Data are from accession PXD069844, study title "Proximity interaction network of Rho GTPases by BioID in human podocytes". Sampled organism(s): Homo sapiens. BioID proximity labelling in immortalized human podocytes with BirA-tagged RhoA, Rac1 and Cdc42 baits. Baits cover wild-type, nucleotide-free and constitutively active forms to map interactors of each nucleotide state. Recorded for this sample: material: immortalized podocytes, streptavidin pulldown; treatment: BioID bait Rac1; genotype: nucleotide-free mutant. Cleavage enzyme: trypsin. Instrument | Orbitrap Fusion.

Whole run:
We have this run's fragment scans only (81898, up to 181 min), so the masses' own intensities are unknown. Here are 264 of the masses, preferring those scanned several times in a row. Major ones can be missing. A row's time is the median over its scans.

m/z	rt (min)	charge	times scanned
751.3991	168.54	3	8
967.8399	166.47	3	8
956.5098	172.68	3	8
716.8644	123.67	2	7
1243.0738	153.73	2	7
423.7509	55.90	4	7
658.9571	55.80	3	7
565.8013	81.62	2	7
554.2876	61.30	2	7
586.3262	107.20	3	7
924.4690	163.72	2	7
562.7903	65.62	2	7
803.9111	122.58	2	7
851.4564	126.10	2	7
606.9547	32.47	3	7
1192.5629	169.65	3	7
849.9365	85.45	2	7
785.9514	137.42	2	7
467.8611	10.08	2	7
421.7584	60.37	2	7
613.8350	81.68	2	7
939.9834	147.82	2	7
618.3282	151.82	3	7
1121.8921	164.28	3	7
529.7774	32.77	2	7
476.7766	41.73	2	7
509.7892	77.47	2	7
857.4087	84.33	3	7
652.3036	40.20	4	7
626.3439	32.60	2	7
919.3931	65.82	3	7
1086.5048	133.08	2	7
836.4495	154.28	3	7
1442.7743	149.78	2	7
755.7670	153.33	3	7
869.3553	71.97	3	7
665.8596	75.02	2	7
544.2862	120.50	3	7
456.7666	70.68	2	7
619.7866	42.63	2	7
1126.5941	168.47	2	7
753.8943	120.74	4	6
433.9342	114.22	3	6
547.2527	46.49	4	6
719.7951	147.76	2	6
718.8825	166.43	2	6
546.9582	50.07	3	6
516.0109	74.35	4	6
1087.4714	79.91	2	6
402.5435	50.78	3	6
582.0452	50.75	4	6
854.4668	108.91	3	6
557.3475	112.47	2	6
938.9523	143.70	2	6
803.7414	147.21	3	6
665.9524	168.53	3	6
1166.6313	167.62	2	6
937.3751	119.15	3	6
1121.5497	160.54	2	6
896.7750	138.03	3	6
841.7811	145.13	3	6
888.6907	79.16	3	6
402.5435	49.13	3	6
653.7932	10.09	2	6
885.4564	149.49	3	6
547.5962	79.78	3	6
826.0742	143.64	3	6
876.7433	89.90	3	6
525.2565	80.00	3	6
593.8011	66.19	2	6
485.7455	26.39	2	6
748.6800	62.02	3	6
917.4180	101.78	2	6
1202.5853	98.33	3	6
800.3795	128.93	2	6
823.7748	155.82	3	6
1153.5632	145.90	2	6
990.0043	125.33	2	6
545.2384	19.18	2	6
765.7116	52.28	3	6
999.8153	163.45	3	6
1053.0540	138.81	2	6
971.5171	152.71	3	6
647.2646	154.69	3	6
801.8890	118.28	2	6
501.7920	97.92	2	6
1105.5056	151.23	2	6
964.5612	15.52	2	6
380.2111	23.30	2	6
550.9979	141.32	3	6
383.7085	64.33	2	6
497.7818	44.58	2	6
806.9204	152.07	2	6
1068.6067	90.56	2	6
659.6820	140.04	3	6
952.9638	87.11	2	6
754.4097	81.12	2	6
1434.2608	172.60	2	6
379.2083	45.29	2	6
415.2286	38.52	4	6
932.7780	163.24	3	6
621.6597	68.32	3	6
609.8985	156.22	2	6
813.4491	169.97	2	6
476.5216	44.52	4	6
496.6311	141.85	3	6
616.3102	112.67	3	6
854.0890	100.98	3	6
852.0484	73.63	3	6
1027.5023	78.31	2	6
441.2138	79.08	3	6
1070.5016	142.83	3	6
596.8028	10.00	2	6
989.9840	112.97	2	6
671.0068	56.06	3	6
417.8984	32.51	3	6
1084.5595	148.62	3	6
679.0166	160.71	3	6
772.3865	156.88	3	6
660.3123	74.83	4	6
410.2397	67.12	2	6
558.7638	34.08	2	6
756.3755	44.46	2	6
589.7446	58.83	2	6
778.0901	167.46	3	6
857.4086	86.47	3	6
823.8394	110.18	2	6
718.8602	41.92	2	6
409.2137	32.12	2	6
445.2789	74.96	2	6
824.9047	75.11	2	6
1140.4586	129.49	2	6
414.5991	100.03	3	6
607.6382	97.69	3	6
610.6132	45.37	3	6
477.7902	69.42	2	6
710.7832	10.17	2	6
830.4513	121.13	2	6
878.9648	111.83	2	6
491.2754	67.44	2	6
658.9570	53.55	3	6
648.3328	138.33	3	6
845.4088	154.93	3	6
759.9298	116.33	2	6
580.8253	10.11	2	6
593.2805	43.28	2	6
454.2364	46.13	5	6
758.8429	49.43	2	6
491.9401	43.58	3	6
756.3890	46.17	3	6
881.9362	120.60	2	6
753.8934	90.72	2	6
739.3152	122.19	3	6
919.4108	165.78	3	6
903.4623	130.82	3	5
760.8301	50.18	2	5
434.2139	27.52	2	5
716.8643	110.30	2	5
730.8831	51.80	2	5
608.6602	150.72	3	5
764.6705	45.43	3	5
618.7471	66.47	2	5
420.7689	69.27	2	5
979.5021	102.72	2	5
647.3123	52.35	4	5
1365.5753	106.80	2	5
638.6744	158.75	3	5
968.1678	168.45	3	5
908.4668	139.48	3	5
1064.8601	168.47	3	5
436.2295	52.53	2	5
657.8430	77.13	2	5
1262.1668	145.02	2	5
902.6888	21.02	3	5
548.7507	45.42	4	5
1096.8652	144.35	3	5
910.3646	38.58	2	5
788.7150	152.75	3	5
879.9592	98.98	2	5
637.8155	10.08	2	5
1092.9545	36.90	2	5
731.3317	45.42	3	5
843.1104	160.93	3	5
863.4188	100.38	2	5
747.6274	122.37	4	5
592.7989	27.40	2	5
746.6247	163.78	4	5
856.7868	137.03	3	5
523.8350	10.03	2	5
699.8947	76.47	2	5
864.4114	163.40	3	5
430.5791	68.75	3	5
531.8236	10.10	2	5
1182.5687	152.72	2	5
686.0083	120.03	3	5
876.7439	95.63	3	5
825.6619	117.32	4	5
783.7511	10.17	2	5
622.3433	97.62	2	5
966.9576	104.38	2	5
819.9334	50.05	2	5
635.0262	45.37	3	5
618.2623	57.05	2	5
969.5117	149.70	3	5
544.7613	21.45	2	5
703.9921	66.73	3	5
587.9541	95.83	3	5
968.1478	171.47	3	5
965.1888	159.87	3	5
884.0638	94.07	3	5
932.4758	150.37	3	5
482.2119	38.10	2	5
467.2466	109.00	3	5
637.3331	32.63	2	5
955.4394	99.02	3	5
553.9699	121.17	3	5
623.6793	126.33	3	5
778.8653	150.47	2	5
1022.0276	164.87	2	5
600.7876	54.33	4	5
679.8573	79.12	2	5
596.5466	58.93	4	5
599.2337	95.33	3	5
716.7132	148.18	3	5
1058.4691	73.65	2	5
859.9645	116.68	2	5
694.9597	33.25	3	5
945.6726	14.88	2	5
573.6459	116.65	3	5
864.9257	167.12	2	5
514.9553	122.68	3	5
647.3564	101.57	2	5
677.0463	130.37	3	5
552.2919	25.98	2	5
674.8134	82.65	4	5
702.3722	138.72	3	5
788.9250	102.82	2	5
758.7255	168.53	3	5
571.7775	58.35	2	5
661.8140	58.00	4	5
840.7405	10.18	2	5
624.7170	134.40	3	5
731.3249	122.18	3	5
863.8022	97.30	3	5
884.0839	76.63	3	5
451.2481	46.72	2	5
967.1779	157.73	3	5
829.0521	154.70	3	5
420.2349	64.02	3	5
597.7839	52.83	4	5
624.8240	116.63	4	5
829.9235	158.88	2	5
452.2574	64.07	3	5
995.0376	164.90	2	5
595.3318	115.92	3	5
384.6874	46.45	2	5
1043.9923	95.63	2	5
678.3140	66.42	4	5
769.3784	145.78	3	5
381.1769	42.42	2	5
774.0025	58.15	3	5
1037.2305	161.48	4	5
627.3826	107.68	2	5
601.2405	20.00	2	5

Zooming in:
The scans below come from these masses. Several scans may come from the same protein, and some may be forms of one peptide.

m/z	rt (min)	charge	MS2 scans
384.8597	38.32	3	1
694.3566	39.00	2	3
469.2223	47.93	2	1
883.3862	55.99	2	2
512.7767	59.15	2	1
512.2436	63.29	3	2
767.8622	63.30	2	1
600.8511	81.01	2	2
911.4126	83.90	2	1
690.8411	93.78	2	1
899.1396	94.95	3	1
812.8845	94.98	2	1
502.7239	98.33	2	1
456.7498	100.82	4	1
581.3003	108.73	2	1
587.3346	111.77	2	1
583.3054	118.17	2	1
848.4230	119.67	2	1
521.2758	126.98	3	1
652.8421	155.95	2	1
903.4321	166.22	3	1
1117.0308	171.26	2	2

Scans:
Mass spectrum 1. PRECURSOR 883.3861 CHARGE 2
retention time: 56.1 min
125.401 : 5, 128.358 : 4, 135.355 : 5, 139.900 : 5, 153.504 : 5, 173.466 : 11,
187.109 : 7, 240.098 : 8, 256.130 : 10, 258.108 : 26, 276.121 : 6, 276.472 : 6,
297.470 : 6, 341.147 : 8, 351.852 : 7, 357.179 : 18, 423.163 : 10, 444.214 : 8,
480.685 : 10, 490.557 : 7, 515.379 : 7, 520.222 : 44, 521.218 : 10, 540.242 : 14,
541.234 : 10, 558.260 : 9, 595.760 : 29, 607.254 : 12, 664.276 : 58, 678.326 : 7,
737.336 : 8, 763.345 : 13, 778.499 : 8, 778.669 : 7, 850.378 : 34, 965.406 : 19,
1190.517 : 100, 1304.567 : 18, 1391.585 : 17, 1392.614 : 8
Explained peaks: {"520.222": "y4", "607.254": "y5 +S", "664.276": "y6 +G", "763.345": "y7 +V", "850.378": "y8 +S", "965.406": "y9 +D", "1190.517": "y11 +PQ", "595.760": "y11 2+", "1304.567": "y12 +N", "1391.585": "y13 +S", "276.121": "b3 +TSS", "258.108": "b3-H2O", "357.179": "b4-H2O", "444.214": "b5-H2O", "558.260": "b6-H2O", "187.109": "internal-SV", "341.147": "internal-PQD"}
Candidates, best first: {"TSSVSNPQDSVGSPC[Carboxymethyl]SR": "confident, 99%"}
From: Paxillin (PXN, P49023)

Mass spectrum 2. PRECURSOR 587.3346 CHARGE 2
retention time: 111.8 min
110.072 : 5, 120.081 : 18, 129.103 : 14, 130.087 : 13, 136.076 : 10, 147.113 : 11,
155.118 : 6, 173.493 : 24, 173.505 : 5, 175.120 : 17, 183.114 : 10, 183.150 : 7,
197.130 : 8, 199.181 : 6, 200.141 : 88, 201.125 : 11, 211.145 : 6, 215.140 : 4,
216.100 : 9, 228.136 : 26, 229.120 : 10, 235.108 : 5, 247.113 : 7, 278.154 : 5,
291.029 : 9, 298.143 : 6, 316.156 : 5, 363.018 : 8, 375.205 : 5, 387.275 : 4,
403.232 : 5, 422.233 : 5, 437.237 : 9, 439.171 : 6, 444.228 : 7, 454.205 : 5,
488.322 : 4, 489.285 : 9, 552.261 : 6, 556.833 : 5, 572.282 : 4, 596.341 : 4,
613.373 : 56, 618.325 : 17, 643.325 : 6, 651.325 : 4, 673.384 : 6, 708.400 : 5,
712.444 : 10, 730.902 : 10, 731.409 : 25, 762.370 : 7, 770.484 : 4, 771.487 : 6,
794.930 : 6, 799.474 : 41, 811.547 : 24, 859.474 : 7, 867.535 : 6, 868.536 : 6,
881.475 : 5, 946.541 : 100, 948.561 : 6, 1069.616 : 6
Explained peaks: {"175.120": "y1 +R", "387.275": "y3 +IV", "613.373": "y5 +PE", "712.444": "y6 +V", "799.474": "y7 +S", "946.541": "y8 +F", "228.136": "b2 +NI", "375.205": "b3 +F", "596.341": "y5-NH3", "444.228": "b4-H2O", "200.141": "a2", "197.130": "internal-VP", "235.108": "internal-FS", "120.081": "immonium F"}
Candidates, best first: {"NIFSVPEIVR": "confident, 99%"}
From: Exocyst complex component 3 (EXOC3, O60645)

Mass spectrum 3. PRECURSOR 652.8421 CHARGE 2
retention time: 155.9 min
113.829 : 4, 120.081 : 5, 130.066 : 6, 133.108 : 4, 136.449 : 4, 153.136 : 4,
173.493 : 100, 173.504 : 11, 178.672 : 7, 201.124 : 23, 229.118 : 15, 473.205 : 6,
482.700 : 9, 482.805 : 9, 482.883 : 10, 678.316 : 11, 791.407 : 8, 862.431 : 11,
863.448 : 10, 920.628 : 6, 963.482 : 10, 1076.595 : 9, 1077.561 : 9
Explained peaks: {"678.316": "y6", "791.407": "y7 +I", "862.431": "y8 +A", "963.482": "y9 +T", "229.118": "b2 +DI", "201.124": "a2"}
Candidates, best first: {"DILTAIAADLC[Carboxymethyl]K": "fairly confident, 90%"}
From: Aldehyde dehydrogenase family 3 member A2 (ALDH3A2, P51648)

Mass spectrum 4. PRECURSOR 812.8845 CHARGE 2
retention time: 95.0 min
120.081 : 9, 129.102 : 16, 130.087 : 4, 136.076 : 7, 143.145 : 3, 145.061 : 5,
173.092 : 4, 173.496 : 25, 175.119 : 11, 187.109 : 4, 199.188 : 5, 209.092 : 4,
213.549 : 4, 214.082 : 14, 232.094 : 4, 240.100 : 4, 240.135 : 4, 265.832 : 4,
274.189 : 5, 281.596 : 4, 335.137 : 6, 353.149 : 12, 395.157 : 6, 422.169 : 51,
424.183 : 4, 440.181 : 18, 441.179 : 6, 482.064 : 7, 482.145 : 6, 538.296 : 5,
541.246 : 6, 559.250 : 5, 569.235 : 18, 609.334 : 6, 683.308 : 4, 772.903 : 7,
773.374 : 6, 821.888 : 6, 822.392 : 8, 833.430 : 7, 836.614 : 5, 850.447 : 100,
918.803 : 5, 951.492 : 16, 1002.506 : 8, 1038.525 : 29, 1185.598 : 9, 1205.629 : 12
Explained peaks: {"175.119": "y1 +R", "274.189": "y2 +V", "538.296": "y4 +TY", "609.334": "y5 +A", "850.447": "y8 +PGS", "951.492": "y9 +T", "1038.525": "y10 +S", "1185.598": "y11 +F", "209.092": "b2 +[Gln->pyro-Glu]-QP", "353.149": "b4 +SG", "440.181": "b5 +S", "833.430": "y8-NH3", "335.137": "b4-H2O", "422.169": "b5-H2O", "569.235": "b6-H2O", "145.061": "internal-SG", "173.092": "internal-AT", "214.082": "internal-SGS-H2O", "232.094": "internal-SGS", "120.081": "immonium F", "136.076": "immonium Y"}
Candidates, best first: {"[Gln->pyro-Glu]-QPSGSFSTPGSATYVR": "confident, 99%"}
From: Signal-induced proliferation-associated 1-like protein 3 (SIPA1L3, O60292)

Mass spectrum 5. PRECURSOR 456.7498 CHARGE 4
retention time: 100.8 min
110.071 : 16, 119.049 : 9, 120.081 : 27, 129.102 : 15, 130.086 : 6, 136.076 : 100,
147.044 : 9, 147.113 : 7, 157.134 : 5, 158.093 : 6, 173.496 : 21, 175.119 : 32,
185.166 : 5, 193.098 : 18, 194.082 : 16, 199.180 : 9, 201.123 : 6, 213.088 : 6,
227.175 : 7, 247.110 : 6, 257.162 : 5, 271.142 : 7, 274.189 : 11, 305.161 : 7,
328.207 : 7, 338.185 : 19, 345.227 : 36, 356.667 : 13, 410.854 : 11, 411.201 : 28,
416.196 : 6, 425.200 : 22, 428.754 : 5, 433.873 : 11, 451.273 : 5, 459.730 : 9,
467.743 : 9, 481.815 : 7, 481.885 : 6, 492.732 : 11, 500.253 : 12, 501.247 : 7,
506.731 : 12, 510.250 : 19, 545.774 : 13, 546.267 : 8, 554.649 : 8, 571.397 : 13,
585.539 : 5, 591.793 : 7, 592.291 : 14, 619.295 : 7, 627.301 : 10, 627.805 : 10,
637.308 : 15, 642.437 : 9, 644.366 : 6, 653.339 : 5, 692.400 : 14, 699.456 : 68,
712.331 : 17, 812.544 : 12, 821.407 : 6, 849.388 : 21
Explained peaks: {"175.119": "y1 +R", "274.189": "y2 +V", "345.227": "y3 +A", "571.397": "y5 +LL", "642.437": "y6 +A", "699.456": "y7 +G", "812.544": "y8 +I", "506.731": "b8 2+", "591.793": "b10 2+ +IG", "627.301": "b11 2+ +A", "158.093": "y1-NH3", "257.162": "y2-NH3", "500.253": "internal-DIRD", "712.331": "internal-PDIRDD", "110.071": "immonium H", "136.076": "immonium Y", "627.805": "b11 2+ isotope"}
Candidates, best first: {"YPDIRDDHIGALLAVR": "fairly confident, 90%"}
From: Exocyst complex component 3 (EXOC3, O60645)

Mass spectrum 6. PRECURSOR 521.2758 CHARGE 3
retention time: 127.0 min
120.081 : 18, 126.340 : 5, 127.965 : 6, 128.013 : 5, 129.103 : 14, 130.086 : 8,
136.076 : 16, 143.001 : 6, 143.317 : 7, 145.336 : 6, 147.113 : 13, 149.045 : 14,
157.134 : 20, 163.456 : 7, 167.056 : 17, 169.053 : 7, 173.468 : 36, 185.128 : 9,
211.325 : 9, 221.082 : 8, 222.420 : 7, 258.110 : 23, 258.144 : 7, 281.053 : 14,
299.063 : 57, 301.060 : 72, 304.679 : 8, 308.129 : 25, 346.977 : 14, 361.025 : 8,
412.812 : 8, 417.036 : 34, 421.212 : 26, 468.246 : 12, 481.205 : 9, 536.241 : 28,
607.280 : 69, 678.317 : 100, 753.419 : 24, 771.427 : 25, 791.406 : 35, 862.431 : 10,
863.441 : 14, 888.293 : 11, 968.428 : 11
Against scan 3, this peptide measures about 257.14 Da heavier. Recurring here: scan 3's y6, y7 and y8.
Explained peaks: {"147.113": "y1 +K", "308.129": "y2 +C[Carboxymethyl]", "421.212": "y3 +L", "536.241": "y4 +D", "607.280": "y5 +A", "678.317": "y6 +A", "791.406": "y7 +I", "862.431": "y8 +A", "258.144": "b2 +EK", "771.427": "b7", "129.103": "y1-H2O", "130.086": "y1-NH3", "468.246": "b4-H2O", "753.419": "b7-H2O", "157.134": "internal-AI-CO", "185.128": "internal-AI", "258.110": "internal-AAD"}
Candidates, best first: {"EKDILTAIAADLC[Carboxymethyl]K": "confident, 99%"}
From: Aldehyde dehydrogenase family 3 member A2 (ALDH3A2, P51648)

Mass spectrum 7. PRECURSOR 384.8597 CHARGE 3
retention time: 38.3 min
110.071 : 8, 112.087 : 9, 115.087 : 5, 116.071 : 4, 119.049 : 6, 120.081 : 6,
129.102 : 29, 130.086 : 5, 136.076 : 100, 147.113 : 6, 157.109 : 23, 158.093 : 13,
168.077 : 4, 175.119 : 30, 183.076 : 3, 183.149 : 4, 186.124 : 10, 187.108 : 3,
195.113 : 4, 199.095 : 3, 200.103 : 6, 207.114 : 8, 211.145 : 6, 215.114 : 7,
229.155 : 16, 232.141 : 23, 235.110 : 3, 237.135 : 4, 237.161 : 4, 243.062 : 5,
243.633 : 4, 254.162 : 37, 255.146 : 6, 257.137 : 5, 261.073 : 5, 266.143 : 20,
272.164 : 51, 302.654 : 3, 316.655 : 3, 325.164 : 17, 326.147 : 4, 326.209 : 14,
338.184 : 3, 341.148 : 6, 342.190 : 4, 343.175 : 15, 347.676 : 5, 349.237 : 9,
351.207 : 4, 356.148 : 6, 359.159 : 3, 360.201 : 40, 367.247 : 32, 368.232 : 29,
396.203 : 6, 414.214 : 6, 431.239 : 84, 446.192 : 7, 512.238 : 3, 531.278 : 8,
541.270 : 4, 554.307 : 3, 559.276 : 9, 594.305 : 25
Explained peaks: {"175.119": "y1 +R", "232.141": "y2 +G", "360.201": "y3 +Q", "431.239": "y4 +A", "594.305": "y5 +Y", "359.159": "b3 +GK[Carboxymethyl]D", "446.192": "b4 +S", "559.276": "b5 +L", "157.109": "y1-H2O", "158.093": "y1-NH3", "215.114": "y2-NH3", "342.190": "y3-H2O", "343.175": "y3-NH3", "414.214": "y4-NH3", "341.148": "b3-H2O", "541.270": "b5-H2O", "531.278": "a5", "200.103": "internal-AQ", "207.114": "internal-YA-CO", "235.110": "internal-YA", "112.087": "immonium R-NH3", "136.076": "immonium Y"}
Candidates, best first: {"GK[Carboxymethyl]DSLYAQGR": "leaning, 65%", "another sequence or form": "doubtful, 35%"}
From: Ribosomal protein eL42-like (RPL36AL, Q969Q0), if the peptide is right

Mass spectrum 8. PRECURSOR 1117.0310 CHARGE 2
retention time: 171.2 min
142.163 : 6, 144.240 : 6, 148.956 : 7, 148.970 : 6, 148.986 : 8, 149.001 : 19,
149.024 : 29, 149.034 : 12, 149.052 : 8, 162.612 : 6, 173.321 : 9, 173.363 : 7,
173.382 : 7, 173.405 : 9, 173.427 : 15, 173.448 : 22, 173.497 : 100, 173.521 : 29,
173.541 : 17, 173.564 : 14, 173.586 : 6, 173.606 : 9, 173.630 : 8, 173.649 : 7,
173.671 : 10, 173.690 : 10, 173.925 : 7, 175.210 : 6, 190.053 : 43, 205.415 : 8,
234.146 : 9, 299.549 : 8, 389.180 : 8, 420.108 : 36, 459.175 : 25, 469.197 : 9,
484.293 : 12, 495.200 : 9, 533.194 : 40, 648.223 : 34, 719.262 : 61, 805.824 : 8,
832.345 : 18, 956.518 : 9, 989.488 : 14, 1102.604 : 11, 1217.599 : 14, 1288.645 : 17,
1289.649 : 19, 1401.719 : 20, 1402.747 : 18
Explained peaks: {"234.146": "y2 +SK", "484.293": "y4 +HI", "989.488": "y9", "1217.599": "y11 +DL", "1288.645": "y12 +A", "1401.719": "y13 +L", "190.053": "b1 +[Acetyl]-M[Oxidation]", "420.108": "b3 +DD", "533.194": "b4 +L", "648.223": "b5 +D", "719.262": "b6 +A", "832.345": "b7 +L", "469.197": "b4-CH4SO", "459.175": "internal-DDLD", "1289.649": "y12 isotope"}
Candidates, best first: {"[Acetyl]-M[Oxidation]DDLDALLADLESTTSHISK": "confident, 99%"}
From: Paxillin (PXN, P49023)

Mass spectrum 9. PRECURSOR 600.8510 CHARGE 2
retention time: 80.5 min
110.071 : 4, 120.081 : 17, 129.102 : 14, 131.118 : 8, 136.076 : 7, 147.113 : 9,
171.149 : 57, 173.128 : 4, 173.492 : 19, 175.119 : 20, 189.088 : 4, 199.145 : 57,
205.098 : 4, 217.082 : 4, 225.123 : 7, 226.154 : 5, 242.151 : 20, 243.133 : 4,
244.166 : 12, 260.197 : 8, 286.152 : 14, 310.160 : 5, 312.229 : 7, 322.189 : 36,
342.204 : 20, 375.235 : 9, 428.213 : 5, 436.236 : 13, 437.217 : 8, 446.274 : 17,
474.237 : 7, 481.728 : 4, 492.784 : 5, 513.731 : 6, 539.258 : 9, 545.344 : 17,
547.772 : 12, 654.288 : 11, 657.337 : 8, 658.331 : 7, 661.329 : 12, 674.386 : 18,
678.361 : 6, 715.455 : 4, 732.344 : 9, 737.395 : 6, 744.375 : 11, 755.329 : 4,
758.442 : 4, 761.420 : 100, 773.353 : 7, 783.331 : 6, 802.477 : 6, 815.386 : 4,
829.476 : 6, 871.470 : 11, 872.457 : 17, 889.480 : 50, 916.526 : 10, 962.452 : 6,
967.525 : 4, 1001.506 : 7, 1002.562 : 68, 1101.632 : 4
Explained peaks: {"175.119": "y1 +R", "375.235": "y3 +SL", "446.274": "y4 +A", "545.344": "y5 +V", "674.386": "y6 +E", "761.420": "y7 +S", "889.480": "y8 +Q", "1002.562": "y9 +L", "1101.632": "y10 +V", "199.145": "b2 +VV", "312.229": "b3 +L", "871.470": "y8-H2O", "872.457": "y8-NH3", "436.236": "y8-H2O 2+", "492.784": "y9-H2O 2+", "171.149": "a2", "189.088": "internal-SE-CO", "217.082": "internal-SE", "242.151": "internal-LQ"}
Candidates, best first: {"VVLQSEVASLR": "confident, 99%"}
From: Signal-induced proliferation-associated 1-like protein 3 (SIPA1L3, O60292)

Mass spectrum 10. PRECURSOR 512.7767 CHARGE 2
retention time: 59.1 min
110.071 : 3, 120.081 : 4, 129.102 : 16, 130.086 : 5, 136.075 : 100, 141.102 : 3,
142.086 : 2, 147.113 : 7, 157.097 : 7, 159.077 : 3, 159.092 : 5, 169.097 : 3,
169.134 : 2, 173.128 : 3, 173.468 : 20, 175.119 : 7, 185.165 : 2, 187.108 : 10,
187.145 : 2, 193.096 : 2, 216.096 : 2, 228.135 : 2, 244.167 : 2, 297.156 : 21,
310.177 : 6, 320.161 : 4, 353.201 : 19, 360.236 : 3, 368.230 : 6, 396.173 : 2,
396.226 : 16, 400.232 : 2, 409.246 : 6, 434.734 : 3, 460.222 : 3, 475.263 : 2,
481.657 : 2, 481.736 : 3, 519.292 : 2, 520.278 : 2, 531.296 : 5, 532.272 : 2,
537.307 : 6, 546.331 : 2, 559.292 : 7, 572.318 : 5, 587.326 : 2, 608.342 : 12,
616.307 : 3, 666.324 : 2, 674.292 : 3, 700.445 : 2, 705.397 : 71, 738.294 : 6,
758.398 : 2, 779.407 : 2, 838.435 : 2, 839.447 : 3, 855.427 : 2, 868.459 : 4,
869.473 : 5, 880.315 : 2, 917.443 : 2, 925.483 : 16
Explained peaks: {"147.113": "y1 +K", "310.177": "y2 +Y", "409.246": "y3 +V", "537.307": "y4 +Q", "608.342": "y5 +A", "705.397": "y6 +P", "353.201": "y6 2+", "868.459": "y7 +Y", "434.734": "y7 2+", "925.483": "y8 +G", "157.097": "b2 +VG", "320.161": "b3 +Y", "616.307": "b6 +PAQ", "130.086": "y1-NH3", "519.292": "y4-H2O", "520.278": "y4-NH3", "129.102": "a2", "141.102": "internal-PA-CO", "169.097": "internal-PA", "228.135": "internal-QV", "297.156": "internal-PAQ", "396.226": "internal-PAQV", "460.222": "internal-YPAQ", "559.292": "internal-PAQVY", "136.075": "immonium Y"}
Candidates, best first: {"VGYPAQVYK": "confident, 99%"}
From: Signal-induced proliferation-associated 1-like protein 3 (SIPA1L3, O60292)

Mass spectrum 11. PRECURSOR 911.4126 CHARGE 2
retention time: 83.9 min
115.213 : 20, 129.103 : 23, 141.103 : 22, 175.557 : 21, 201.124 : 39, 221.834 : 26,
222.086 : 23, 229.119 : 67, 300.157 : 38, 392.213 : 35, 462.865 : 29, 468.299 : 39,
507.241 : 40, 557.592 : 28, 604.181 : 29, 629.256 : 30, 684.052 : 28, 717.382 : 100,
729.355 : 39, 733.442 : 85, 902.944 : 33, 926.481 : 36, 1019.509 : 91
Explained peaks: {"392.213": "y4", "507.241": "y5 +D", "717.382": "y7 +PI", "1019.509": "y10 +SNT", "229.119": "b2 +DL", "300.157": "b3 +A", "129.103": "y1-H2O", "201.124": "a2"}
Candidates, best first: {"DLAENC[Carboxymethyl]VSNTPIDSTGK": "fairly confident, 90%"}
From: Signal-induced proliferation-associated 1-like protein 3 (SIPA1L3, O60292)

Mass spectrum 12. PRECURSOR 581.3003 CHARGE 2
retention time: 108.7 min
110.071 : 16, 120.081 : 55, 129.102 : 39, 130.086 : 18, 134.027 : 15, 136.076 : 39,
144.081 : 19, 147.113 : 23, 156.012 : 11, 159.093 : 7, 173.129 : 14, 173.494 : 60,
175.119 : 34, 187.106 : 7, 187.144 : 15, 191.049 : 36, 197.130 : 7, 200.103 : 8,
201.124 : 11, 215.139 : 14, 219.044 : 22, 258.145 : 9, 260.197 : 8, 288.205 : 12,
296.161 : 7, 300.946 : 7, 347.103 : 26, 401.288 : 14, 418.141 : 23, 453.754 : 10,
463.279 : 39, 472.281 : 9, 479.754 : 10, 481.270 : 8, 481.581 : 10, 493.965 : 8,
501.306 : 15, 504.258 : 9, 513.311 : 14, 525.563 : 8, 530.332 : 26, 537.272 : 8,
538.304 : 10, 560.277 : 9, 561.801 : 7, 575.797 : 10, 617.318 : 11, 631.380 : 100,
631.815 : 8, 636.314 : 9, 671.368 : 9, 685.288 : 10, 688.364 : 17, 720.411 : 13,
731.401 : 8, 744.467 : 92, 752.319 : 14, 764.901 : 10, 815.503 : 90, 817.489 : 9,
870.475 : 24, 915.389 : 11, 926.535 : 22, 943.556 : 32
Explained peaks: {"175.119": "y1 +R", "288.205": "y2 +L", "401.288": "y3 +L", "530.332": "y4 +E", "631.380": "y5 +T", "744.467": "y6 +L", "815.503": "y7 +A", "943.556": "y8 +Q", "472.281": "y8 2+", "219.044": "b2 +GC[Carboxymethyl]", "347.103": "b3 +Q", "418.141": "b4 +A", "513.311": "y4-NH3", "926.535": "y8-NH3", "463.279": "y8-H2O 2+", "191.049": "a2", "187.144": "internal-LT-CO", "197.130": "internal-LT-H2O", "200.103": "internal-QA", "215.139": "internal-LT"}
Candidates, best first: {"GC[Carboxymethyl]QALTELLR": "confident, 99%"}
From: Signal-induced proliferation-associated 1-like protein 3 (SIPA1L3, O60292)

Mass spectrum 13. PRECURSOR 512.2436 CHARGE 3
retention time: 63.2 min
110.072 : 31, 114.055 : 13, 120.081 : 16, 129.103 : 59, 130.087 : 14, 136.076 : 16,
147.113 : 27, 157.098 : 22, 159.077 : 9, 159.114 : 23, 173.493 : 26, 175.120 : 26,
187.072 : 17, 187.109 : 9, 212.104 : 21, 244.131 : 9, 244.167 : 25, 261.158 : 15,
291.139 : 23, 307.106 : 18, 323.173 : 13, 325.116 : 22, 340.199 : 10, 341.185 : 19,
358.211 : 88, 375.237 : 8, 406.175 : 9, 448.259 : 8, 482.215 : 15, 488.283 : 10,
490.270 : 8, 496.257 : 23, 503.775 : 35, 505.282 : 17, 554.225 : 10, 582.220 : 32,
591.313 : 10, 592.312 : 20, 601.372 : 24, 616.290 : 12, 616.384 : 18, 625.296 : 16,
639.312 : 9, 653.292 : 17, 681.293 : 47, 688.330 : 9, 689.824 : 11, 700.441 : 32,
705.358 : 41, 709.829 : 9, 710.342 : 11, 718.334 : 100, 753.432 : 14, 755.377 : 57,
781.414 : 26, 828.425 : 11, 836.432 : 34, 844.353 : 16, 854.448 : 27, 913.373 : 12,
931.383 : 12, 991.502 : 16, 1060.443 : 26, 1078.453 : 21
Explained peaks: {"147.113": "y1 +K", "261.158": "y2 +N", "358.211": "y3 +P", "505.282": "y4 +F", "592.312": "y5 +S", "755.377": "y6 +Y", "854.448": "y7 +V", "991.502": "y8 +H", "496.257": "y8 2+", "625.296": "y10 2+ +EE", "689.824": "y11 2+ +E", "718.334": "y12 2+ +G", "157.098": "b2 +VG", "681.293": "b6", "130.087": "y1-NH3", "244.131": "y2-NH3", "340.199": "y3-H2O", "341.185": "y3-NH3", "836.432": "y7-H2O", "616.290": "y10-H2O 2+", "709.829": "y12-NH3 2+", "129.103": "a2", "653.292": "a6", "159.077": "internal-GE-CO", "187.072": "internal-GE", "212.104": "internal-PN", "110.072": "immonium H", "120.081": "immonium F", "136.076": "immonium Y"}
Candidates, best first: {"VGEEEHVYSFPNK": "confident, 99%"}
From: Paxillin (PXN, P49023)

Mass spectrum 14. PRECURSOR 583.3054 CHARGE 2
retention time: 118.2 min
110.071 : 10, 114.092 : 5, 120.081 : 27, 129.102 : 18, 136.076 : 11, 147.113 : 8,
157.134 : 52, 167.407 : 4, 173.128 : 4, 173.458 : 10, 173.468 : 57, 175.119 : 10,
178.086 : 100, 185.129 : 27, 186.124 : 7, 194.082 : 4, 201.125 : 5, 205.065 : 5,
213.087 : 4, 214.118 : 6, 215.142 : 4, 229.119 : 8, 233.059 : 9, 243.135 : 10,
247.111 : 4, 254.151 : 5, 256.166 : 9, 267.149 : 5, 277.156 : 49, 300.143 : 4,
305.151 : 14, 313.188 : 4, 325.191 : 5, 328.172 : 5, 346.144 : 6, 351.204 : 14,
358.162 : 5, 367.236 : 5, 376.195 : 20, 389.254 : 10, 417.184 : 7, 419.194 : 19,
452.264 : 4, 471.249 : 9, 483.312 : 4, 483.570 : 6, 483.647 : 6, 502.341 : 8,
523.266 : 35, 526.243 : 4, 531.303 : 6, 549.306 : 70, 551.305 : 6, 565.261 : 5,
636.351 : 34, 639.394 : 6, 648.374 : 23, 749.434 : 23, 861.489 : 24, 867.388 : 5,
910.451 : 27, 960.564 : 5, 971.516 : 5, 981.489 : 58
Explained peaks: {"175.119": "y1 +R", "376.195": "y4 +GGS", "523.266": "y5 +F", "636.351": "y6 +L", "749.434": "y7 +L", "910.451": "y8 +C[Carboxymethyl]", "981.489": "y9 +A", "185.129": "b2 +AI", "256.166": "b3 +A", "417.184": "b4 +C[Carboxymethyl]", "157.134": "a2", "346.144": "internal-IAC[Carboxymethyl]", "120.081": "immonium F"}
Candidates, best first: {"AIAC[Carboxymethyl]LLFGGSR": "confident, 99%"}
From: DNA replication licensing factor MCM5 (MCM5, P33992)

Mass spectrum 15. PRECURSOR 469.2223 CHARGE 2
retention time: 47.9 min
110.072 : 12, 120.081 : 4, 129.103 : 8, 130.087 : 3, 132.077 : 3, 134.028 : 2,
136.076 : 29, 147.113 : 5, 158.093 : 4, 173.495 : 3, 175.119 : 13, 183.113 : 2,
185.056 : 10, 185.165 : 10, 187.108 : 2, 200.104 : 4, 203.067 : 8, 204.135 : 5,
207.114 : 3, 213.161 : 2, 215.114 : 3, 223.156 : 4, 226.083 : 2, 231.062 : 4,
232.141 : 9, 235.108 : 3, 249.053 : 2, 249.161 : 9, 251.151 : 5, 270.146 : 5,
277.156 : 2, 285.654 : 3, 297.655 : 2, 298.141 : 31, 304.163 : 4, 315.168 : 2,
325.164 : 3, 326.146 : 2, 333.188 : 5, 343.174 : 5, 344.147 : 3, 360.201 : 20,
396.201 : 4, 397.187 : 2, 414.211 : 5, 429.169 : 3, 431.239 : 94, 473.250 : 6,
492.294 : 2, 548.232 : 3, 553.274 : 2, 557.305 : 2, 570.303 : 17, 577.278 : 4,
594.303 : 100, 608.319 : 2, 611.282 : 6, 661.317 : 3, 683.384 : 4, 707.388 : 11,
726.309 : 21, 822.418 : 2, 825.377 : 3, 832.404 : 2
Explained peaks: {"175.119": "y1 +R", "232.141": "y2 +G", "360.201": "y3 +Q", "431.239": "y4 +A", "594.303": "y5 +Y", "297.655": "y5 2+", "707.388": "y6 +L", "231.062": "b2 +[Formyl]-DS", "344.147": "b3 +L", "158.093": "y1-NH3", "215.114": "y2-NH3", "343.174": "y3-NH3", "414.211": "y4-NH3", "577.278": "y5-NH3", "203.067": "a2", "200.104": "internal-AQ", "207.114": "internal-YA-CO", "235.108": "internal-YA", "249.161": "internal-LY-CO", "277.156": "internal-LY", "136.076": "immonium Y"}
Candidates, best first: {"[Formyl]-DSLYAQGR": "tentative, 50%", "DS[Formyl]LYAQGR": "tentative, 40%"}
From: Ribosomal protein eL42-like (RPL36AL, Q969Q0)

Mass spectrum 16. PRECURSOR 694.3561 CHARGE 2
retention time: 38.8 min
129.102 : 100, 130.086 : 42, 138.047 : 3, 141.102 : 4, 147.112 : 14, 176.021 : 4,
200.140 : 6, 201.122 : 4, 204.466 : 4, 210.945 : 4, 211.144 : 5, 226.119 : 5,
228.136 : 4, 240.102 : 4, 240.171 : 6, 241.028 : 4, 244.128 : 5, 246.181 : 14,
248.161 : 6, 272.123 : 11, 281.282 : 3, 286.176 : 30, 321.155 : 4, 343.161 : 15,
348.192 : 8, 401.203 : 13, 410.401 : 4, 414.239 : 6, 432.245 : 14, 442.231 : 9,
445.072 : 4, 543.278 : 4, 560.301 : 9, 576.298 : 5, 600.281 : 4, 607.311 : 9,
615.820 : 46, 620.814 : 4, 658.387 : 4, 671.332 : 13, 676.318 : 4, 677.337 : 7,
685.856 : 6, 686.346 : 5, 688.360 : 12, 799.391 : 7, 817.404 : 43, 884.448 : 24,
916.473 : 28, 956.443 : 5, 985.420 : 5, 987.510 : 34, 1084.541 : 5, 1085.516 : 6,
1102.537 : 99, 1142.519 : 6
Explained peaks: none made
Candidates, best first: no peptide assigned

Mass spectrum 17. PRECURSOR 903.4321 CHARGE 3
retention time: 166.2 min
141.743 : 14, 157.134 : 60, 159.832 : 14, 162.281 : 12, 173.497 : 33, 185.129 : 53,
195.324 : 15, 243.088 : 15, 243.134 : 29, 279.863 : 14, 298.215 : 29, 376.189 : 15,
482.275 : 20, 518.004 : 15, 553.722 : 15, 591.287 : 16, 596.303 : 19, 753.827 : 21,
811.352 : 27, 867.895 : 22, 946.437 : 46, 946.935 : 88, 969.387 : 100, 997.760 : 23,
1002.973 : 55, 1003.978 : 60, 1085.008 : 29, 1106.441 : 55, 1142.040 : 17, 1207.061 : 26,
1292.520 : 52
Explained peaks: {"969.387": "y7", "1106.441": "y8 +H", "553.722": "y8 2+", "1292.520": "y9 +W", "753.827": "y11 2+ +TL", "946.437": "y15 2+", "1002.973": "y16 2+ +I", "185.129": "b2 +AI", "298.215": "b3 +L", "157.134": "a2", "243.134": "internal-LE", "946.935": "y15 2+ isotope"}
Candidates, best first: {"AILENYISALNTLWHPEC[Carboxymethyl]FVC[Carboxymethyl]R": "fairly confident, 90%"}
From: Paxillin (PXN, P49023)

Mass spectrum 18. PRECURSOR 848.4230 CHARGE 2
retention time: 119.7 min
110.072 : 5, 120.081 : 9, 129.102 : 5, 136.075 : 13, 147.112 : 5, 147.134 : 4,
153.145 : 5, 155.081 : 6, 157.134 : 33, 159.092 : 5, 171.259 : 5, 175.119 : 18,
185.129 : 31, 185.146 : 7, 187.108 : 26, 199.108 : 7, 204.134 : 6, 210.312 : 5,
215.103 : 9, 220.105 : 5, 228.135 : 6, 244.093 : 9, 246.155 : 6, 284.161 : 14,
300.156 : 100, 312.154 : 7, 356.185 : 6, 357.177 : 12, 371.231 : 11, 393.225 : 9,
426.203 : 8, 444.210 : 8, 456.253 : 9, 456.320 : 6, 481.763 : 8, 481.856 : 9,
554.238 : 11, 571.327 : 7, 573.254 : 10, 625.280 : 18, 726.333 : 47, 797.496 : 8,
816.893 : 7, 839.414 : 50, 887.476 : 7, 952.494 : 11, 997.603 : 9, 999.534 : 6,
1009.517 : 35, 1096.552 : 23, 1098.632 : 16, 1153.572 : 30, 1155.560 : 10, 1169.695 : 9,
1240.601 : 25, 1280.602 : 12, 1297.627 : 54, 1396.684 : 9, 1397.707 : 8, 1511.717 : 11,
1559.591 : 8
Explained peaks: {"175.119": "y1 +R", "246.155": "y2 +A", "393.225": "y3 +F", "554.238": "y4 +C[Carboxymethyl]", "625.280": "y5 +A", "726.333": "y6 +T", "839.414": "y7 +L", "952.494": "y8 +I", "1009.517": "y9 +G", "1096.552": "y10 +S", "1153.572": "y11 +G", "1240.601": "y12 +S", "1297.627": "y13 +G", "1396.684": "y14 +V", "1511.717": "y15 +D", "185.129": "b2 +AL", "300.156": "b3 +D", "456.253": "b5 +VG", "1280.602": "y13-NH3", "157.134": "a2", "187.108": "internal-DV-CO", "215.103": "internal-DV", "371.231": "internal-SGIL", "120.081": "immonium F"}
Candidates, best first: {"ALDVGSGSGILTAC[Carboxymethyl]FAR": "confident, 99%"}
From: Protein-L-isoaspartate(D-aspartate) O-methyltransferase (PCMT1, P22061)

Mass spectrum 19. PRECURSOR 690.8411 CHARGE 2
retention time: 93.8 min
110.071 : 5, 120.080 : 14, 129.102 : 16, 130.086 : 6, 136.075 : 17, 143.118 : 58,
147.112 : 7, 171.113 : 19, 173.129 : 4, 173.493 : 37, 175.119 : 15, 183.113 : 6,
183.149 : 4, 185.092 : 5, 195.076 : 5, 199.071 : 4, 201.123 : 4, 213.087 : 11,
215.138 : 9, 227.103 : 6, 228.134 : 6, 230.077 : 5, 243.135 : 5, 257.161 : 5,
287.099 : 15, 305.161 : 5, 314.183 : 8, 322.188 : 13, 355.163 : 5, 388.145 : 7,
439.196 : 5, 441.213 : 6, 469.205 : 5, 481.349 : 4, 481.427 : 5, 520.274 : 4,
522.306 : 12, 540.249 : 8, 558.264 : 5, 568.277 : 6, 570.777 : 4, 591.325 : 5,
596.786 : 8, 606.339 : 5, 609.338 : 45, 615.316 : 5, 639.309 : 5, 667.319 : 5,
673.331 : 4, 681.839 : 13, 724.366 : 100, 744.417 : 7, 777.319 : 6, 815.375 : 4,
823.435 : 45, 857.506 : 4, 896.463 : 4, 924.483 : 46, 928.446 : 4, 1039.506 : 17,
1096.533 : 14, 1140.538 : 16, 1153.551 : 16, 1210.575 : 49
Explained peaks: {"175.119": "y1 +R", "322.188": "y2 +F", "522.306": "y4 +SI", "609.338": "y5 +S", "724.366": "y6 +D", "823.435": "y7 +V", "924.483": "y8 +T", "1039.506": "y9 +D", "1096.533": "y10 +G", "1153.551": "y11 +G", "1210.575": "y12 +G", "171.113": "b2 +GL", "228.134": "b3 +G", "305.161": "y2-NH3", "591.325": "y5-H2O", "568.277": "y11-H2O 2+", "596.786": "y12-H2O 2+", "439.196": "b6-H2O", "639.309": "b8-H2O", "143.118": "a2", "681.839": "prec-H2O 2+", "173.129": "internal-TV-CO", "183.113": "internal-TV-H2O", "201.123": "internal-TV", "230.077": "internal-GGD", "287.099": "internal-GGGD", "120.080": "immonium F"}
Candidates, best first: {"GLGGGDTVDSSIFR": "confident, 99%"}
From: Signal-induced proliferation-associated 1-like protein 3 (SIPA1L3, O60292)

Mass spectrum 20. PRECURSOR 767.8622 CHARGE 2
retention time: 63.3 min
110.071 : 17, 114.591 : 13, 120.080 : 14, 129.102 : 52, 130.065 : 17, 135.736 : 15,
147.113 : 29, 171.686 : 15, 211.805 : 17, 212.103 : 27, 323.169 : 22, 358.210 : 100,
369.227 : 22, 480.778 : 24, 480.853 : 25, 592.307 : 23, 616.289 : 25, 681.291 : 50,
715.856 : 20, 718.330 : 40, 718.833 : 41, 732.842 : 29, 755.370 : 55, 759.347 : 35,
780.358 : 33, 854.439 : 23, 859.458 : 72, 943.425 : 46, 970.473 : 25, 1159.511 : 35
The same neutral mass as scan 13, at another charge and at about the same time. Shared peaks include that scan's b6, y1, y3, y5, y6, y7 and y12 2+.
Explained peaks: {"147.113": "y1 +K", "358.210": "y3 +PN", "592.307": "y5 +SF", "755.370": "y6 +Y", "854.439": "y7 +V", "718.330": "y12 2+", "681.291": "b6", "780.358": "b7 +V", "943.425": "b8 +Y", "616.289": "y10-H2O 2+", "1159.511": "b10-H2O", "129.102": "a2", "759.347": "prec-NH3 2+", "212.103": "internal-PN", "110.071": "immonium H", "120.080": "immonium F", "718.833": "y12 2+ isotope"}
Candidates, best first: {"VGEEEHVYSFPNK": "confident, 99%"}
From: Paxillin (PXN, P49023)

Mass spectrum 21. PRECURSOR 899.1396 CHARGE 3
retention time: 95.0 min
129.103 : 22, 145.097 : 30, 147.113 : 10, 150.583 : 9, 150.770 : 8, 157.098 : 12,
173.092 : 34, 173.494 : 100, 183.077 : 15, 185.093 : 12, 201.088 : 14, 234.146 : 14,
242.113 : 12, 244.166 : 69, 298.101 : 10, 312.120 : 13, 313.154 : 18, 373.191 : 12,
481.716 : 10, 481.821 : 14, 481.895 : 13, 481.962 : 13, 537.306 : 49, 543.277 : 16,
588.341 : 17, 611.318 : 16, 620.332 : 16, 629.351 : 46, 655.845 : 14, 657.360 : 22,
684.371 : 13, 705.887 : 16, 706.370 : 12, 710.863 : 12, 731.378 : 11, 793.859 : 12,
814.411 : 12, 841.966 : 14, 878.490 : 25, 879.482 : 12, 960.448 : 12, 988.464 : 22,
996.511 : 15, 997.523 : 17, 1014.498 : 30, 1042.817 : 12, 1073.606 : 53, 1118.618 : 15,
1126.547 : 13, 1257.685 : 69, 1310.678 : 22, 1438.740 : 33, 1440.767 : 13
Explained peaks: {"147.113": "y1 +K", "244.166": "y2 +P", "588.341": "y6", "1073.606": "y10", "537.306": "y10 2+", "1257.685": "y12 +PS", "629.351": "y12 2+", "1118.618": "y21 2+", "173.092": "b2 +TA", "814.411": "b8", "1126.547": "b11 +PSQ", "620.332": "b12 2+ +L", "1310.678": "b13 +A", "655.845": "b13 2+", "1438.740": "b14 +Q", "129.103": "y1-H2O", "684.371": "y13-H2O 2+", "242.113": "b3-H2O", "313.154": "b4-H2O", "611.318": "b12-H2O 2+", "710.863": "b14-H2O 2+", "145.097": "a2", "157.098": "internal-PS-CO", "183.077": "internal-AE-H2O", "185.093": "internal-PS", "201.088": "internal-AE", "373.191": "internal-PFQ"}
Candidates, best first: {"TASAETPRPSQLAQPSPFQLSASVPK": "fairly confident, 90%"}
From: Signal-induced proliferation-associated 1-like protein 3 (SIPA1L3, O60292)

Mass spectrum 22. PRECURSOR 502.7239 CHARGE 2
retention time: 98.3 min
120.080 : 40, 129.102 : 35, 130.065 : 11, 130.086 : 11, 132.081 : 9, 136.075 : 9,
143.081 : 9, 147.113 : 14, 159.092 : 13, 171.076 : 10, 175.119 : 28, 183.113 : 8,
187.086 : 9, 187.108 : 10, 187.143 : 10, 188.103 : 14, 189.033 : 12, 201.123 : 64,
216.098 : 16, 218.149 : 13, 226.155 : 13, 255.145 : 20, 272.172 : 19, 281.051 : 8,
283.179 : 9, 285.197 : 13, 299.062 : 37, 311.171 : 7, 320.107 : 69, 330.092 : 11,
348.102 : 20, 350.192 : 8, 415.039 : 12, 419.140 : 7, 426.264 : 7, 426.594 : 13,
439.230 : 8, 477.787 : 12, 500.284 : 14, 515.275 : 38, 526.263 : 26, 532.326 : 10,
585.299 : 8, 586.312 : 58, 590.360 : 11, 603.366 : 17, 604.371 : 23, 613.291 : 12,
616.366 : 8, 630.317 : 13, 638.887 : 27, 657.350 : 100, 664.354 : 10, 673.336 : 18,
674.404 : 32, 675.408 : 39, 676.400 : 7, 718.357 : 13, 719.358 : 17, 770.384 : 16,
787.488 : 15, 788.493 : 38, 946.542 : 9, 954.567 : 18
Explained peaks: {"175.119": "y1 +R", "272.172": "y2 +P", "515.275": "y4 +GW", "586.312": "y5 +A", "657.350": "y6 +A", "348.102": "b2 +C[Carboxymethyl]W", "419.140": "b3 +A", "255.145": "y2-NH3", "330.092": "b2-H2O", "320.107": "a2", "159.092": "immonium W"}
Candidates, best first: {"C[Carboxymethyl]WAAGWPR": "confident, 99%"}
From: Paxillin (PXN, P49023)
Probable second peptide in the scan: NTLAAMLIR (2+, m/z 501.79): b2 216.098, y4 532.326, y5 603.366, y6 674.404, y7 787.488

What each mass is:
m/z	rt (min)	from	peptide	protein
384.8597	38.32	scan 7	GK[Carboxymethyl]DSLYAQGR (uncertain)	RPL36AL, if the peptide is right
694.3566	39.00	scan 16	not assigned	-
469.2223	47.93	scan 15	[Formyl]-DSLYAQGR (site uncertain)	RPL36AL
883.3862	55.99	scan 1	TSSVSNPQDSVGSPC[Carboxymethyl]SR	PXN
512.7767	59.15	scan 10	VGYPAQVYK	SIPA1L3
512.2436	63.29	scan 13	VGEEEHVYSFPNK	PXN
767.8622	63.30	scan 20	VGEEEHVYSFPNK	PXN
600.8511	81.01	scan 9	VVLQSEVASLR	SIPA1L3
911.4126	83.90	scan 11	DLAENC[Carboxymethyl]VSNTPIDSTGK	SIPA1L3
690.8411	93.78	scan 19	GLGGGDTVDSSIFR	SIPA1L3
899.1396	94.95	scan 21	TASAETPRPSQLAQPSPFQLSASVPK	SIPA1L3
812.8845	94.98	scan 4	[Gln->pyro-Glu]-QPSGSFSTPGSATYVR	SIPA1L3
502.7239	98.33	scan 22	C[Carboxymethyl]WAAGWPR	PXN
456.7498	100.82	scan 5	YPDIRDDHIGALLAVR	EXOC3
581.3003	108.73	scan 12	GC[Carboxymethyl]QALTELLR	SIPA1L3
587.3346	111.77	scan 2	NIFSVPEIVR	EXOC3
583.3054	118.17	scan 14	AIAC[Carboxymethyl]LLFGGSR	MCM5
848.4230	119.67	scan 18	ALDVGSGSGILTAC[Carboxymethyl]FAR	PCMT1
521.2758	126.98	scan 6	EKDILTAIAADLC[Carboxymethyl]K	ALDH3A2
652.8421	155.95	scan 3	DILTAIAADLC[Carboxymethyl]K	ALDH3A2
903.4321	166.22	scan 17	AILENYISALNTLWHPEC[Carboxymethyl]FVC[Carboxymethyl]R	PXN
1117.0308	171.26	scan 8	[Acetyl]-M[Oxidation]DDLDALLADLESTTSHISK	PXN

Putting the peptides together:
- Scans 1, 8, 13, 17, 20 and 22: 5 peptides of Paxillin (PXN, P49023). These scans cover residues 1-20, 94-123, 290-297 and 482-503 of its 591 residues.
- Scans 2 and 5: 2 peptides of Exocyst complex component 3 (EXOC3, O60645). These scans cover residues 118-127 and 685-700 of its 745 residues.
- Scans 3 and 6: 2 peptides of Aldehyde dehydrogenase family 3 member A2 (ALDH3A2, P51648). These scans cover residues 38-51 of its 485 residues.
- Scans 4, 9, 10, 11, 12, 19 and 21: 7 peptides of Signal-induced proliferation-associated 1-like protein 3 (SIPA1L3, O60292). These scans cover residues 234-243, 290-303, 827-843, 1156-1171, 1409-1443 and 1740-1750 of its 1781 residues.